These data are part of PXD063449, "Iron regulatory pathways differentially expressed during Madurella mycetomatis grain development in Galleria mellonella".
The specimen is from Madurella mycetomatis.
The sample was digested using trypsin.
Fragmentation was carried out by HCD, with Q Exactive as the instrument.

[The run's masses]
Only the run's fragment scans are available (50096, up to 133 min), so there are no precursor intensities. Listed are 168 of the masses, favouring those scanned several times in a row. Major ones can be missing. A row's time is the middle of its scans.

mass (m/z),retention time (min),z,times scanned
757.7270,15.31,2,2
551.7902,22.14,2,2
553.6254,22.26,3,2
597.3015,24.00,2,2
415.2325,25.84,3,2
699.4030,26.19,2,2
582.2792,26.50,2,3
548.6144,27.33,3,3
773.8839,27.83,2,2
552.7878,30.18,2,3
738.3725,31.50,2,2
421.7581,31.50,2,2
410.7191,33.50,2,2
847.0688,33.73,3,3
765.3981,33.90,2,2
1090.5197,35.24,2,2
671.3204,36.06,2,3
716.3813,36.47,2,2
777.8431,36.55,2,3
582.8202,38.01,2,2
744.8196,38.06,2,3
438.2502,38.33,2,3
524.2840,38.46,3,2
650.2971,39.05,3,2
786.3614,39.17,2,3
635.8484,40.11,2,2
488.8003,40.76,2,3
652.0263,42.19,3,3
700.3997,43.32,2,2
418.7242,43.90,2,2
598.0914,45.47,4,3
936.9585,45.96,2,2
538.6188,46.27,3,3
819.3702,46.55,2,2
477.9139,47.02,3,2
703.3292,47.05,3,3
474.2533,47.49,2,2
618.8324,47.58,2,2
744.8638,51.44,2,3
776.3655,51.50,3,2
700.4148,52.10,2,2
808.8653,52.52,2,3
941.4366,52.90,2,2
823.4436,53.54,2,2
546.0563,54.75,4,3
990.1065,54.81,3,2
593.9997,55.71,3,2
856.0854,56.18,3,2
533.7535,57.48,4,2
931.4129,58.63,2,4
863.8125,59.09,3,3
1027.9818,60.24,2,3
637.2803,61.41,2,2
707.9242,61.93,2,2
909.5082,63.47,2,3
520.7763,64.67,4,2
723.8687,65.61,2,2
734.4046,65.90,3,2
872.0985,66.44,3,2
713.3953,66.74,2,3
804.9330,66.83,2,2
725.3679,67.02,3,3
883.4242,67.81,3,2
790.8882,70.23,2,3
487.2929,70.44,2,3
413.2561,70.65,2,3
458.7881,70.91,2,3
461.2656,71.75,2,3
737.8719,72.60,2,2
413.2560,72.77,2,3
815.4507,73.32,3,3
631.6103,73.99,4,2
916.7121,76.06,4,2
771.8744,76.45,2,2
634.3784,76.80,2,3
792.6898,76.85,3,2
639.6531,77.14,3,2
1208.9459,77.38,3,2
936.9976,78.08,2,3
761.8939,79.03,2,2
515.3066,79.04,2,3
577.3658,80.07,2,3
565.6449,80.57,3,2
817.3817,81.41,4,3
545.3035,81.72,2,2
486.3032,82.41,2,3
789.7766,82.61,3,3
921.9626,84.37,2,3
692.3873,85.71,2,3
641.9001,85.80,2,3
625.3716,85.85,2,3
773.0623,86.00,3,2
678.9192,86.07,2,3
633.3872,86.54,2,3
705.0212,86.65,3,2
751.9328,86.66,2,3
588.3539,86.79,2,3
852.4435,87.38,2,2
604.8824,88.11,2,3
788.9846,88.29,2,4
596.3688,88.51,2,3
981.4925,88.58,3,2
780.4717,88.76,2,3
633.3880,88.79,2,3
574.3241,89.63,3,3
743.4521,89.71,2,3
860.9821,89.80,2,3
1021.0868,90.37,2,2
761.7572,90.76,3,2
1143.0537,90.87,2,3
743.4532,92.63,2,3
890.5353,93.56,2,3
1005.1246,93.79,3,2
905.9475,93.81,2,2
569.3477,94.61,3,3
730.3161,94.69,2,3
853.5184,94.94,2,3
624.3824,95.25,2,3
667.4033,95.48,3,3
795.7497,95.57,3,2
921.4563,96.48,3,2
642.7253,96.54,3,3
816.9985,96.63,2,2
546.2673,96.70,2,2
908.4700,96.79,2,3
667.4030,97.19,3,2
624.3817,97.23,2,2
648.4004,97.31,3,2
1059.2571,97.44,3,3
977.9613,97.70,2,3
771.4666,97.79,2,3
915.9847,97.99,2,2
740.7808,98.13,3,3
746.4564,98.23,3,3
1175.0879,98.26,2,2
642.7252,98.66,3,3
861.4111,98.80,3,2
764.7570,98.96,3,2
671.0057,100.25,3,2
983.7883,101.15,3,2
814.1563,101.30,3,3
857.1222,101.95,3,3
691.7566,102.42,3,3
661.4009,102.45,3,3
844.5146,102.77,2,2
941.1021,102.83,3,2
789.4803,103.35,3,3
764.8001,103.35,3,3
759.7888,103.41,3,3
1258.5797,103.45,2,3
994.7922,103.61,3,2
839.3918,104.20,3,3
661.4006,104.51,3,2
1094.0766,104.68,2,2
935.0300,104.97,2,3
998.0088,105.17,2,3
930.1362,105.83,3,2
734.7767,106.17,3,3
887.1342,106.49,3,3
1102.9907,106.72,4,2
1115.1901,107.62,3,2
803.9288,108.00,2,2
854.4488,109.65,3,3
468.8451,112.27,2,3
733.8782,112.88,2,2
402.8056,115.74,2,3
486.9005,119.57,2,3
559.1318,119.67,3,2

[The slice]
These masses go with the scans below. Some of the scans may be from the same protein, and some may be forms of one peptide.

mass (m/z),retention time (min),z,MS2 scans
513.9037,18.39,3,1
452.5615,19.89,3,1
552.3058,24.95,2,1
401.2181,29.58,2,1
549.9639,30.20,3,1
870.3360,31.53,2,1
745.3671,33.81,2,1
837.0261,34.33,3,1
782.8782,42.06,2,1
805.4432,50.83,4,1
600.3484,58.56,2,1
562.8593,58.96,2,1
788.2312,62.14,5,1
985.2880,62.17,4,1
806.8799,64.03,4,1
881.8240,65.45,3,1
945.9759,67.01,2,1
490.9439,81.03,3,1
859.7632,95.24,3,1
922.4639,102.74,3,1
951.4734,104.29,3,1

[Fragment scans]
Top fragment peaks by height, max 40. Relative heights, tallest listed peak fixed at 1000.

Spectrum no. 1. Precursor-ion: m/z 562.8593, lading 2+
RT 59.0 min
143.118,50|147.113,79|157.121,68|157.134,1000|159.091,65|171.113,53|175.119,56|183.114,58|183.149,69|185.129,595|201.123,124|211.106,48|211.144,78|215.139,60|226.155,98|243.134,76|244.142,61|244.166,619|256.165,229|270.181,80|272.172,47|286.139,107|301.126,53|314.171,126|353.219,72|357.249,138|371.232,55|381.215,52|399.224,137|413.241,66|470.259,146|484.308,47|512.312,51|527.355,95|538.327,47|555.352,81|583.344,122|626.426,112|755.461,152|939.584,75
Fragment ions: 147.113 is y1 | 244.166 is y2 | 357.249 is y3 | 527.355 is y5 | 626.426 is y6 | 755.461 is y7 | 939.584 is y9 | 185.129 is b2 | 256.165 is b3 | 226.155 is y2-H2O | 157.134 is a2 | 143.118 is internal GI-CO | 171.113 is internal GI | 183.149 is internal LP-CO | 211.144 is internal LP | 215.139 is internal IE-CO | 243.134 is internal IE | 270.181 is internal VGI | 286.139 is internal EVG | 314.171 is internal AIE | 399.224 is internal IEVG | 413.241 is internal AIEV
Likeliest peptide: AIAIEVGILPK picked at isotope +1 - 99%
Source protein: P-type Na(+) transporter (MMYC01_201917, A0A175WBZ4)

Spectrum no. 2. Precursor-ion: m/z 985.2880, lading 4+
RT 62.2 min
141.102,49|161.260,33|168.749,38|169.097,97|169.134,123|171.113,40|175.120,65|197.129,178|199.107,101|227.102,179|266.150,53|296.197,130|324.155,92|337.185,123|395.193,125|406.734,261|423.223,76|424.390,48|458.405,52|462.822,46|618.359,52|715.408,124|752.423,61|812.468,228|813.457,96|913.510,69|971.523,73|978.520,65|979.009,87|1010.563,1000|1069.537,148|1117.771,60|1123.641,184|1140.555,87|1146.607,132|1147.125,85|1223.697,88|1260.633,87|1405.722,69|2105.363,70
Fragment ions: 175.120 is y1 | 618.359 is y6 | 715.408 is y7 | 812.468 is y8 | 406.734 is y8++ | 913.510 is y9 | 1010.563 is y10 | 1123.641 is y11 | 1069.537 is b9 | 978.520 is b18++ | 1146.607 is b22++ | 227.102 is b2-NH3 | 1405.722 is b12-H2O | 141.102 is internal AP-CO | 169.097 is internal AP | 169.134 is internal PV-CO | 171.113 is internal VA | 197.129 is internal PV | 199.107 is internal PT | 266.150 is internal PAP | 296.197 is internal PVV | 324.155 is internal EPP | 337.185 is internal APAP | 395.193 is internal PAPE | 423.223 is internal EPPV
Likeliest peptide: DKVDLFVHDPKEPPVAPAPAPAPEPVVLPTPPASSVVR picked at isotope +2 - 90%
Source protein: Meiotically up-regulated gene 70 protein (MMYC01_205395, A0A175W073)

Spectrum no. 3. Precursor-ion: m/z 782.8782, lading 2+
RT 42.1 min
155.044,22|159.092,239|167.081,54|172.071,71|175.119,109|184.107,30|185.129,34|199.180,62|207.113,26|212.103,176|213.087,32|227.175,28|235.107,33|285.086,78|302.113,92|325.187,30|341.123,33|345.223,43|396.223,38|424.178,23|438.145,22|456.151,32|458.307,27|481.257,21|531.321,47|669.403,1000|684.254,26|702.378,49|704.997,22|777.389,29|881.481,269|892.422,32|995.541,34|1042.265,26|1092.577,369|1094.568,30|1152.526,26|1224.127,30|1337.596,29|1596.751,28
Fragment ions: 175.119 is y1 | 345.223 is y3 | 458.307 is y4 | 669.403 is y6 | 881.481 is y8 | 1092.577 is y10 | 172.071 is b2 | 155.044 is b2-NH3 | 341.123 is b3-NH3 | 456.151 is b4-NH3 | 184.107 is internal PN-CO | 185.129 is internal IA | 212.103 is internal PN | 213.087 is internal DP | 302.113 is internal WD | 325.187 is internal PNI | 396.223 is internal PNIA | 424.178 is internal DPNP | 159.092 is imm. W
Likeliest peptide: GNWDPNPDPNIAVR - 99%
Source protein: D-amino-acid oxidase (MMYC01_201618, A0A175WE37)

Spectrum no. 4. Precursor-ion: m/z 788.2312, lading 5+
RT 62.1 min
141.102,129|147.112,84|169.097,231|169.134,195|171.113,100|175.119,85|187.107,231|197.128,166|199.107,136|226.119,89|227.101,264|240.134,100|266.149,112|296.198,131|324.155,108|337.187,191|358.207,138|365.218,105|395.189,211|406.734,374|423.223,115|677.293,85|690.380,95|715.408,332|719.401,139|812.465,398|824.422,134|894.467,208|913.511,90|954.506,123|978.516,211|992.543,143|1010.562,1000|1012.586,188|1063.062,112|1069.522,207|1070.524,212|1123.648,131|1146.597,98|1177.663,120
Fragment ions: 175.119 is y1 | 715.408 is y7 | 358.207 is y7++ | 812.465 is y8 | 406.734 is y8++ | 913.511 is y9 | 1010.562 is y10 | 1123.648 is y11 | 954.506 is b8 | 1069.522 is b9 | 894.467 is b16++ | 978.516 is b18++ | 1146.597 is b22++ | 992.543 is y10-H2O | 226.119 is b2-H2O | 227.101 is b2-NH3 | 141.102 is internal AP-CO | 169.097 is internal AP | 169.134 is internal PV-CO | 171.113 is internal VA | 187.107 is internal SV | 197.128 is internal PV | 199.107 is internal PT | 240.134 is internal APA | 266.149 is internal PAP | 296.198 is internal PVV | 324.155 is internal EPP | 337.187 is internal APAP | 365.218 is internal PPVA | 395.189 is internal PAPE | 423.223 is internal EPPV | 1070.524 is b9 M+1
Likeliest peptide: DKVDLFVHDPKEPPVAPAPAPAPEPVVLPTPPASSVVR picked at isotope +1 - 90%
Source protein: Meiotically up-regulated gene 70 protein (MMYC01_205395, A0A175W073)

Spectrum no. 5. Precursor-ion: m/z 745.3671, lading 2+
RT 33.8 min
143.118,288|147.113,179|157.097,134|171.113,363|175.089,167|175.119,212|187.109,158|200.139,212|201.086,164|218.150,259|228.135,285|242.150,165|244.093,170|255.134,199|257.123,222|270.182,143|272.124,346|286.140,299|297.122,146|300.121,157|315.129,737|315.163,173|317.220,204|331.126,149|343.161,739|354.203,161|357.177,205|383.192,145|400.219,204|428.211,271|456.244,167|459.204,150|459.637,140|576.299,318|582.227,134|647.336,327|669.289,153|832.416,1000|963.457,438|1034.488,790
Fragment ions: 147.113 is y1 | 218.150 is y2 | 317.220 is y3 | 576.299 is y6 | 647.336 is y7 | 832.416 is y9 | 963.457 is y10 | 1034.488 is y11 | 286.140 is b3 | 343.161 is b4 | 456.244 is b5 | 200.139 is y2-H2O | 143.118 is internal GI-CO | 157.097 is internal VG | 171.113 is internal GI | 242.150 is internal GIA | 257.123 is internal GQA | 270.182 is internal VGI | 272.124 is internal DVG | 331.126 is internal AGSD
Likeliest peptide: ADVGIAMGQAGSDVAK - 98%
Source protein: P-type Na(+) transporter (MMYC01_201917, A0A175WBZ4)

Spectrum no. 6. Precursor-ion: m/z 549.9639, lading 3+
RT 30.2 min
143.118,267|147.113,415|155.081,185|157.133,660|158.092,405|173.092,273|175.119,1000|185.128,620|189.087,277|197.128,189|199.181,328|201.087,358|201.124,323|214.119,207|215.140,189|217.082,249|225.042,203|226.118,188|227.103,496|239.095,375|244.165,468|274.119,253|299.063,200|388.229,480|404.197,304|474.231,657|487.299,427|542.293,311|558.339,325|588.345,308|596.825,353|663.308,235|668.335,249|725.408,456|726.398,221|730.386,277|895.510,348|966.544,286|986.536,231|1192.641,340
Fragment ions: 175.119 is y1 | 588.345 is y5 | 725.408 is y6 | 895.510 is y8 | 966.544 is y9 | 1192.641 is y11 | 596.825 is y11++ | 185.128 is b2 | 158.092 is y1-NH3 | 157.133 is a2
Likeliest peptide: LAAEAPEAGLHIQTAR - 90%
Source protein: D-amino-acid oxidase (MMYC01_201618, A0A175WE37)

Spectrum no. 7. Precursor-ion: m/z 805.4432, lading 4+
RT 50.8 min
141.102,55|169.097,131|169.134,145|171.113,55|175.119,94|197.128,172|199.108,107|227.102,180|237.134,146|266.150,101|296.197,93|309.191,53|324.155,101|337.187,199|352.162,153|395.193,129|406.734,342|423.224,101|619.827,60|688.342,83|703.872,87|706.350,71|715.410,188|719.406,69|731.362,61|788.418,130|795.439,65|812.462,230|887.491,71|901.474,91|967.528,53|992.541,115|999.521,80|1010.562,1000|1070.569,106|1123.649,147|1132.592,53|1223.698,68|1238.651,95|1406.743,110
Fragment ions: 175.119 is y1 | 715.410 is y7 | 812.462 is y8 | 406.734 is y8++ | 1010.562 is y10 | 1123.649 is y11 | 237.134 is b2 | 352.162 is b3 | 706.350 is b6 | 999.521 is b9 | 1070.569 is b10 | 1238.651 is b12 | 619.827 is b12++ | 1406.743 is b14 | 703.872 is b14++ | 795.439 is y8-NH3 | 992.541 is y10-H2O | 688.342 is b6-H2O | 141.102 is internal AP-CO | 169.097 is internal AP | 169.134 is internal PV-CO | 171.113 is internal VA | 197.128 is internal PV | 199.108 is internal PT | 227.102 is internal EP | 266.150 is internal PAP | 296.197 is internal PVV | 324.155 is internal EPP | 337.187 is internal APAP | 395.193 is internal PAPE | 423.224 is internal EPPV
Likeliest peptide: VHDPKEPPVAPAPAPAPEPVVLPTPPASSVVR - 90%
Source protein: Meiotically up-regulated gene 70 protein (MMYC01_205395, A0A175W073)

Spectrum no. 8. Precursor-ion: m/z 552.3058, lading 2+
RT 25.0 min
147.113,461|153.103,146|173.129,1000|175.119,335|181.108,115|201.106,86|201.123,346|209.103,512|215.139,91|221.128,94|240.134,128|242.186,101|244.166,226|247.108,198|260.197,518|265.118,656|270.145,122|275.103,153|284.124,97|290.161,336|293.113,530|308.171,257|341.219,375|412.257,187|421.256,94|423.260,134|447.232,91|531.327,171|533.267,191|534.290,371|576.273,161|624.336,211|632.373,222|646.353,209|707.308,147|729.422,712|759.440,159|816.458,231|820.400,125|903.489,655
Fragment ions: 175.119 is y1 | 531.327 is y5 | 632.373 is y6 | 729.422 is y7 | 816.458 is y8 | 903.489 is y9 | 201.123 is b2 | 270.145 is b3-H2O | 173.129 is a2
Likeliest peptide: SLSSPTASVVR - 99%
Source protein: P-type Na(+) transporter (MMYC01_201917, A0A175WBZ4)

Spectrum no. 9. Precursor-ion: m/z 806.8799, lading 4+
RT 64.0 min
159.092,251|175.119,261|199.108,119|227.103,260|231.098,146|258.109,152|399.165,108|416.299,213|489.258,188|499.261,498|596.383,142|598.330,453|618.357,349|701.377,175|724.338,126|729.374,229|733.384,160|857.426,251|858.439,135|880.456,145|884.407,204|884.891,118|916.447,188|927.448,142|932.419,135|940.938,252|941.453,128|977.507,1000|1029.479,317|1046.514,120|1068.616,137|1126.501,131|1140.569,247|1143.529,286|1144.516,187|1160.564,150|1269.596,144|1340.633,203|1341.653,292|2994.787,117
Fragment ions: 175.119 is y1 | 416.299 is y3 | 618.357 is y5 | 733.384 is y6 | 880.456 is y7 | 977.507 is y8 | 489.258 is y8++ | 1140.569 is y9 | 1269.596 is y10 | 1340.633 is y11 | 499.261 is b4 | 598.330 is b5 | 729.374 is b6 | 857.426 is b7 | 1029.479 is b9 | 1143.529 is b10 | 1126.501 is b10-NH3 | 884.891 is b15-NH3++ | 701.377 is a6 | 199.108 is internal PE-CO | 227.103 is internal PE | 231.098 is internal TE | 159.092 is imm. W
Likeliest peptide: NRLDVMQGDNPEWTEVAEYPFDSDIKR - 99%
Source protein: P-type Na(+) transporter (MMYC01_201917, A0A175WBZ4)

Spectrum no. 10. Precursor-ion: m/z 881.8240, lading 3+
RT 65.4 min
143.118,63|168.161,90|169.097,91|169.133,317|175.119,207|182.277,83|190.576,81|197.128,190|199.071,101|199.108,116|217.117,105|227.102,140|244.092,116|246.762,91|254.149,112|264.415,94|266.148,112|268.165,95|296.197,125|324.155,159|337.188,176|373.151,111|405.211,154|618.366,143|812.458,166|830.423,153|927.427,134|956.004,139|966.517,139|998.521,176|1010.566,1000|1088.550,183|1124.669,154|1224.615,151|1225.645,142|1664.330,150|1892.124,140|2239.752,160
Fragment ions: 175.119 is y1 | 618.366 is y6 | 812.458 is y8 | 1010.566 is y10 | 227.102 is b2 | 324.155 is b3 | 998.521 is b11 | 1224.615 is b13 | 405.211 is b4-H2O | 199.108 is a2 | 266.148 is internal PAP | 268.165 is internal PVA | 296.197 is internal PVV | 337.188 is internal APAP
Likeliest peptide: EPPVAPAPAPAPEPVVLPTPPASSVVR picked at isotope +1 - 90%
Source protein: Meiotically up-regulated gene 70 protein (MMYC01_205395, A0A175W073)

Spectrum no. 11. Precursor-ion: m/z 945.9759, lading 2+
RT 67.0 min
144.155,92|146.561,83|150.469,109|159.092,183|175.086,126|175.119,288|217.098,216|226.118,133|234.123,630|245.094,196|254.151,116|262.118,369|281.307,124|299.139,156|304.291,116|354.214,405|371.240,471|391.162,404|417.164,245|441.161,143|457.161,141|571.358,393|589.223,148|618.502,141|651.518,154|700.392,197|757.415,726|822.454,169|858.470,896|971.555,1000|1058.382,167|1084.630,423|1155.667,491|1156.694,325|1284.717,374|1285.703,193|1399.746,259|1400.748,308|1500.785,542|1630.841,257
Fragment ions: 175.119 is y1 | 371.240 is y3 | 571.358 is y5 | 700.392 is y6 | 757.415 is y7 | 858.470 is y8 | 971.555 is y9 | 1084.630 is y10 | 1155.667 is y11 | 1284.717 is y12 | 1399.746 is y13 | 1500.785 is y14 | 262.118 is b2 | 391.162 is b3 | 354.214 is y3-NH3 | 245.094 is b2-NH3 | 589.223 is b5-H2O | 234.123 is a2 | 417.164 is internal TDEA | 1400.748 is y13 M+1
Likeliest peptide: NFETDEALLTGESLPVR - 99%
Source protein: P-type Na(+) transporter (MMYC01_201917, A0A175WBZ4)

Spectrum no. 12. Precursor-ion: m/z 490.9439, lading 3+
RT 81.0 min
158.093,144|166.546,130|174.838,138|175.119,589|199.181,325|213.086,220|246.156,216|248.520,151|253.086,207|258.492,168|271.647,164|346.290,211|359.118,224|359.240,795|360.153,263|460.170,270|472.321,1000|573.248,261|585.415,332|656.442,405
Fragment ions: 175.119 is y1 | 246.156 is y2 | 359.240 is y3 | 472.321 is y4 | 585.415 is y5 | 656.442 is y6 | 460.170 is b4 | 573.248 is b5 | 158.093 is y1-NH3 | 359.118 is internal DQD
Likeliest peptide: TDQDLLEAIIIAR - 99%
Source protein: Meiotically up-regulated gene 70 protein (MMYC01_205395, A0A175W073)

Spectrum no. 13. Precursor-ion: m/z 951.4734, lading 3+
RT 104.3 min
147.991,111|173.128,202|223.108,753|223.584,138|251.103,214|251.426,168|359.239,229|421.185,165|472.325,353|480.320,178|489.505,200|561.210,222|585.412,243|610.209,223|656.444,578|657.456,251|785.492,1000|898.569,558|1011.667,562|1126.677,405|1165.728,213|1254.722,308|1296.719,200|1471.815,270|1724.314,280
Against scan 12, this peptide measures about 1381.59 Da heavier. The peaks in common include scan 12's y3, y4, y5 and y6.
Fragment ions: 359.239 is y3 | 472.325 is y4 | 585.412 is y5 | 656.444 is y6 | 785.492 is y7 | 898.569 is y8 | 1011.667 is y9 | 1126.677 is y10 | 1254.722 is y11 | 251.103 is b2 | 223.108 is a2
Likeliest peptide: SYLDDEGDSVSITTDQDLLEAIIIAR - 90%
Source protein: Meiotically up-regulated gene 70 protein (MMYC01_205395, A0A175W073)

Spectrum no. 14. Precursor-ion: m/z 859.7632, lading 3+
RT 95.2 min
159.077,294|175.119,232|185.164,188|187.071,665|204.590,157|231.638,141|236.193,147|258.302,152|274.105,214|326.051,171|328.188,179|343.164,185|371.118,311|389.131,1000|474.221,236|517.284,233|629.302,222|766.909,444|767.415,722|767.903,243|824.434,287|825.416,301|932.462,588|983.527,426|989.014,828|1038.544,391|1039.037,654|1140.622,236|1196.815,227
Fragment ions: 175.119 is y1 | 517.284 is y4 | 766.909 is y14++ | 824.434 is y15++ | 932.462 is y17++ | 989.014 is y18++ | 1038.544 is y19++ | 187.071 is b2 | 274.105 is b3 | 389.131 is b4 | 629.302 is y5-NH3 | 983.527 is y9-NH3 | 371.118 is b4-H2O | 159.077 is a2 | 328.188 is internal DIV | 767.415 is y14++ M+1 | 1039.037 is y19++ M+1
Likeliest peptide: DASDIVLTDDNFASIVAAIEEGRR - 90%
Source protein: P-type Na(+) transporter (MMYC01_201917, A0A175WBZ4)

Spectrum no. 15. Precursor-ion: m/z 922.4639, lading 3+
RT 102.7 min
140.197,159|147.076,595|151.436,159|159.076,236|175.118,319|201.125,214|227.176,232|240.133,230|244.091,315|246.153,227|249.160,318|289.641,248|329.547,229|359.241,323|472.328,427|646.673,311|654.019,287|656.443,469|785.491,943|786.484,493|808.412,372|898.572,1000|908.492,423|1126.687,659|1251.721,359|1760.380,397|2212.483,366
Against scan 13, the neutral mass is about 87.03 Da lighter. Shared peaks include that scan's y3, y4, y6, y7, y8 and y10.
Fragment ions: 175.118 is y1 | 246.153 is y2 | 359.241 is y3 | 472.328 is y4 | 656.443 is y6 | 785.491 is y7 | 898.572 is y8 | 1126.687 is y10 | 249.160 is a2 | 201.125 is internal SI | 227.176 is internal LL | 244.091 is internal DQ
Likeliest peptide: YLDDEGDSVSITTDQDLLEAIIIAR - 90%
Source protein: Meiotically up-regulated gene 70 protein (MMYC01_205395, A0A175W073)

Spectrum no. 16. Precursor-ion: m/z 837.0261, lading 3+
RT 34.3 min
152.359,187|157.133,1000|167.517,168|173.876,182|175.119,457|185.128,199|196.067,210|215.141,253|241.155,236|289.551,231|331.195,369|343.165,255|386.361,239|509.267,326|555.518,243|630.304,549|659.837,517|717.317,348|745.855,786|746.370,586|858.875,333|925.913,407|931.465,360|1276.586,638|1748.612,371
Fragment ions: 175.119 is y1 | 509.267 is y8++ | 659.837 is y11++ | 745.855 is y13++ | 185.128 is b2 | 157.133 is a2
Likeliest peptide: AINDDEDEDGDVSDDDETLIRR picked at isotope +2 - 50% / AIN[Deamidated]DDEDEDGDVSDDDETLIRR picked at isotope +1 - 5% / anything else - 45%
Source protein: Meiotically up-regulated gene 70 protein (MMYC01_205395, A0A175W073), if the peptide is right

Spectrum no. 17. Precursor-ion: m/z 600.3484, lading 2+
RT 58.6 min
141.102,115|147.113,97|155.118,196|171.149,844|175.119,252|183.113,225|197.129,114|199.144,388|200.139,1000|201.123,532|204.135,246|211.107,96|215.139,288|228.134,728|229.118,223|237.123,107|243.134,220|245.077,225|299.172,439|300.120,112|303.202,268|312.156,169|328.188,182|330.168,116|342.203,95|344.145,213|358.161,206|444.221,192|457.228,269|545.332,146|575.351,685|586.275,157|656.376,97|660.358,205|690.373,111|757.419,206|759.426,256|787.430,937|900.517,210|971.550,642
Fragment ions: 147.113 is y1 | 204.135 is y2 | 303.202 is y3 | 545.332 is y5 | 660.358 is y6 | 759.426 is y7 | 199.144 is b2 | 328.188 is b3 | 171.149 is a2 | 342.203 is internal VEL | 344.145 is internal VDE | 358.161 is internal DEI | 457.228 is internal ELVD
Likeliest peptide: VVELVDEIVGK - 99%
Source protein: D-amino-acid oxidase (MMYC01_201618, A0A175WE37)

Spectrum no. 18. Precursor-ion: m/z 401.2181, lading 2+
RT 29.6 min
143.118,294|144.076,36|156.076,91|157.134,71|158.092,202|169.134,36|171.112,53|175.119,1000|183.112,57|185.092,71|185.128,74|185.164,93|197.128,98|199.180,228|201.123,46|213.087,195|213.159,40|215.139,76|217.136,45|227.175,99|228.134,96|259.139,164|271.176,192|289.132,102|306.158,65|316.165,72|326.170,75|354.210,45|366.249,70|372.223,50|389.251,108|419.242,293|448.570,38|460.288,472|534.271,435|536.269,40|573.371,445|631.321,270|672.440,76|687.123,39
Fragment ions: 175.119 is y1 | 306.158 is y2 | 419.242 is y3 | 534.271 is y4 | 631.321 is y5 | 316.165 is y5++ | 171.112 is b2 | 158.092 is y1-NH3 | 289.132 is y2-NH3 | 143.118 is a2 | 169.134 is internal VP-CO | 185.092 is internal PD-CO | 197.128 is internal VP | 213.087 is internal PD | 326.170 is internal PDI
Likeliest peptide: AVPDIMR - 90%
Source protein: P-type Na(+) transporter (MMYC01_201917, A0A175WBZ4)

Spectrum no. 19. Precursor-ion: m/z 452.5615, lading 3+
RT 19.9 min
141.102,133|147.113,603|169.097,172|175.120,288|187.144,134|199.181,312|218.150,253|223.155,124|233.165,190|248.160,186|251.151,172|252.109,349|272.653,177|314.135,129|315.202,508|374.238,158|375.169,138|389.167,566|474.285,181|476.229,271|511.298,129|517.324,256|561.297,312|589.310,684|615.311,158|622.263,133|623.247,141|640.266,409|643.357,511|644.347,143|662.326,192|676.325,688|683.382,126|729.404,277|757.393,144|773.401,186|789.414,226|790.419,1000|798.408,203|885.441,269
Fragment ions: 147.113 is y1 | 248.160 is y2 | 252.109 is b2 | 640.266 is b6 | 389.167 is b7++ | 885.441 is y8-NH3 | 622.263 is b6-H2O | 623.247 is b6-NH3
Likeliest peptide: HNTTGEHLAFTK - 90%
Source protein: P-type Na(+) transporter (MMYC01_201917, A0A175WBZ4)

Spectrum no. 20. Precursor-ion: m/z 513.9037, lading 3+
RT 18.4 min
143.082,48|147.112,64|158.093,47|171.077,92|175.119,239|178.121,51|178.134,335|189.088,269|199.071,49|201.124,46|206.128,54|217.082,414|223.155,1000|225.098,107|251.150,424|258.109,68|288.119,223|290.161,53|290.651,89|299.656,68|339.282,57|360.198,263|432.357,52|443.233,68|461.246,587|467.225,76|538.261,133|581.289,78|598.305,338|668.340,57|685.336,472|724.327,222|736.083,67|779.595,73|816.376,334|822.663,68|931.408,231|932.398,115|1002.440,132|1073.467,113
Fragment ions: 175.119 is y1 | 360.198 is y3 | 461.246 is y4 | 598.305 is y5 | 299.656 is y5++ | 685.336 is y6 | 816.376 is y7 | 931.408 is y8 | 1002.440 is y9 | 251.150 is b2 | 467.225 is b4 | 538.261 is b5 | 724.327 is b7 | 158.093 is y1-NH3 | 443.233 is y4-H2O | 290.651 is y5-H2O++ | 223.155 is a2 | 143.082 is internal AA | 189.088 is internal SE-CO | 199.071 is internal SE-H2O | 201.124 is internal IS | 217.082 is internal SE | 225.098 is internal SH | 258.109 is internal AAD | 288.119 is internal SEA
Likeliest peptide: HISEAADMSHTGQR - 99%
Source protein: D-amino-acid oxidase (MMYC01_201618, A0A175WE37)

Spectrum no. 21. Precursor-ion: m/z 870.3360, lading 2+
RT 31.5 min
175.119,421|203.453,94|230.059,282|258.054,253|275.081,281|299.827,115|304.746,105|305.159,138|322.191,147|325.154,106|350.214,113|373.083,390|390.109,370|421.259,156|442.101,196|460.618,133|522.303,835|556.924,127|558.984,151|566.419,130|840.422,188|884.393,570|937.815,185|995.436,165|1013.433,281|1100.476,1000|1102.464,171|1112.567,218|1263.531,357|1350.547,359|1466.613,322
Fragment ions: 175.119 is y1 | 322.191 is y2 | 421.259 is y3 | 522.303 is y4 | 884.393 is y7 | 1013.433 is y8 | 1100.476 is y9 | 1263.531 is y10 | 1350.547 is y11 | 275.081 is b2 | 390.109 is b3 | 305.159 is y2-NH3 | 995.436 is y8-H2O | 258.054 is b2-NH3 | 373.083 is b3-NH3
Likeliest peptide: C[Carbamidomethyl]NDSYSESC[Carbamidomethyl]DTVFR - 99%
Source protein: P-type Na(+) transporter (MMYC01_201917, A0A175WBZ4)

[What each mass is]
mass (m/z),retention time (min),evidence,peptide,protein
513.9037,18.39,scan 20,HISEAADMSHTGQR,D-amino-acid oxidase (A0A175WE37)
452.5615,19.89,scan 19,HNTTGEHLAFTK,P-type Na(+) transporter (A0A175WBZ4)
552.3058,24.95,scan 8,SLSSPTASVVR,P-type Na(+) transporter (A0A175WBZ4)
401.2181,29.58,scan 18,AVPDIMR,P-type Na(+) transporter (A0A175WBZ4)
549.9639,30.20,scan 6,LAAEAPEAGLHIQTAR,D-amino-acid oxidase (A0A175WE37)
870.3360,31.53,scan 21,C[Carbamidomethyl]NDSYSESC[Carbamidomethyl]DTVFR,P-type Na(+) transporter (A0A175WBZ4)
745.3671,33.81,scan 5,ADVGIAMGQAGSDVAK,P-type Na(+) transporter (A0A175WBZ4)
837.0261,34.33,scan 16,AINDDEDEDGDVSDDDETLIRR picked at isotope +2 (uncertain),"Meiotically up-regulated gene 70 protein (A0A175W073), if the peptide is right"
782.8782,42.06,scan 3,GNWDPNPDPNIAVR,D-amino-acid oxidase (A0A175WE37)
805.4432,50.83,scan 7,VHDPKEPPVAPAPAPAPEPVVLPTPPASSVVR,Meiotically up-regulated gene 70 protein (A0A175W073)
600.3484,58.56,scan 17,VVELVDEIVGK,D-amino-acid oxidase (A0A175WE37)
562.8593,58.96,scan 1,AIAIEVGILPK picked at isotope +1,P-type Na(+) transporter (A0A175WBZ4)
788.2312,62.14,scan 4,DKVDLFVHDPKEPPVAPAPAPAPEPVVLPTPPASSVVR picked at isotope +1,Meiotically up-regulated gene 70 protein (A0A175W073)
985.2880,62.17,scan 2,DKVDLFVHDPKEPPVAPAPAPAPEPVVLPTPPASSVVR picked at isotope +2,Meiotically up-regulated gene 70 protein (A0A175W073)
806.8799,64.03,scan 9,NRLDVMQGDNPEWTEVAEYPFDSDIKR,P-type Na(+) transporter (A0A175WBZ4)
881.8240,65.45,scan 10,EPPVAPAPAPAPEPVVLPTPPASSVVR picked at isotope +1,Meiotically up-regulated gene 70 protein (A0A175W073)
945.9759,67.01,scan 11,NFETDEALLTGESLPVR,P-type Na(+) transporter (A0A175WBZ4)
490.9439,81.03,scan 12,TDQDLLEAIIIAR,Meiotically up-regulated gene 70 protein (A0A175W073)
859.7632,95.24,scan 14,DASDIVLTDDNFASIVAAIEEGRR,P-type Na(+) transporter (A0A175WBZ4)
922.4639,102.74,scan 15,YLDDEGDSVSITTDQDLLEAIIIAR,Meiotically up-regulated gene 70 protein (A0A175W073)
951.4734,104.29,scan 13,SYLDDEGDSVSITTDQDLLEAIIIAR,Meiotically up-regulated gene 70 protein (A0A175W073)

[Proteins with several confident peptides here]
- Scans 1, 5, 8, 9, 11, 14, 18, 19 and 21: 9 peptides of P-type Na(+) transporter (MMYC01_201917, A0A175WBZ4). These scans cover residues 134-144, 181-197, 510-536, 543-554, 674-684, 760-799, 864-870 and 920-933 of its 1085 residues.
- Scans 2, 4, 7, 10, 12, 13 and 15: 6 peptides of Meiotically up-regulated gene 70 protein (MMYC01_205395, A0A175W073). These scans cover residues 524-549 and 554-591 of its 664 residues. Scan 16 may belong here too.
- Scans 3, 6, 17 and 20: 4 peptides of D-amino-acid oxidase (MMYC01_201618, A0A175WE37). These scans cover residues 74-89, 173-186, 261-274 and 345-355 of its 362 residues.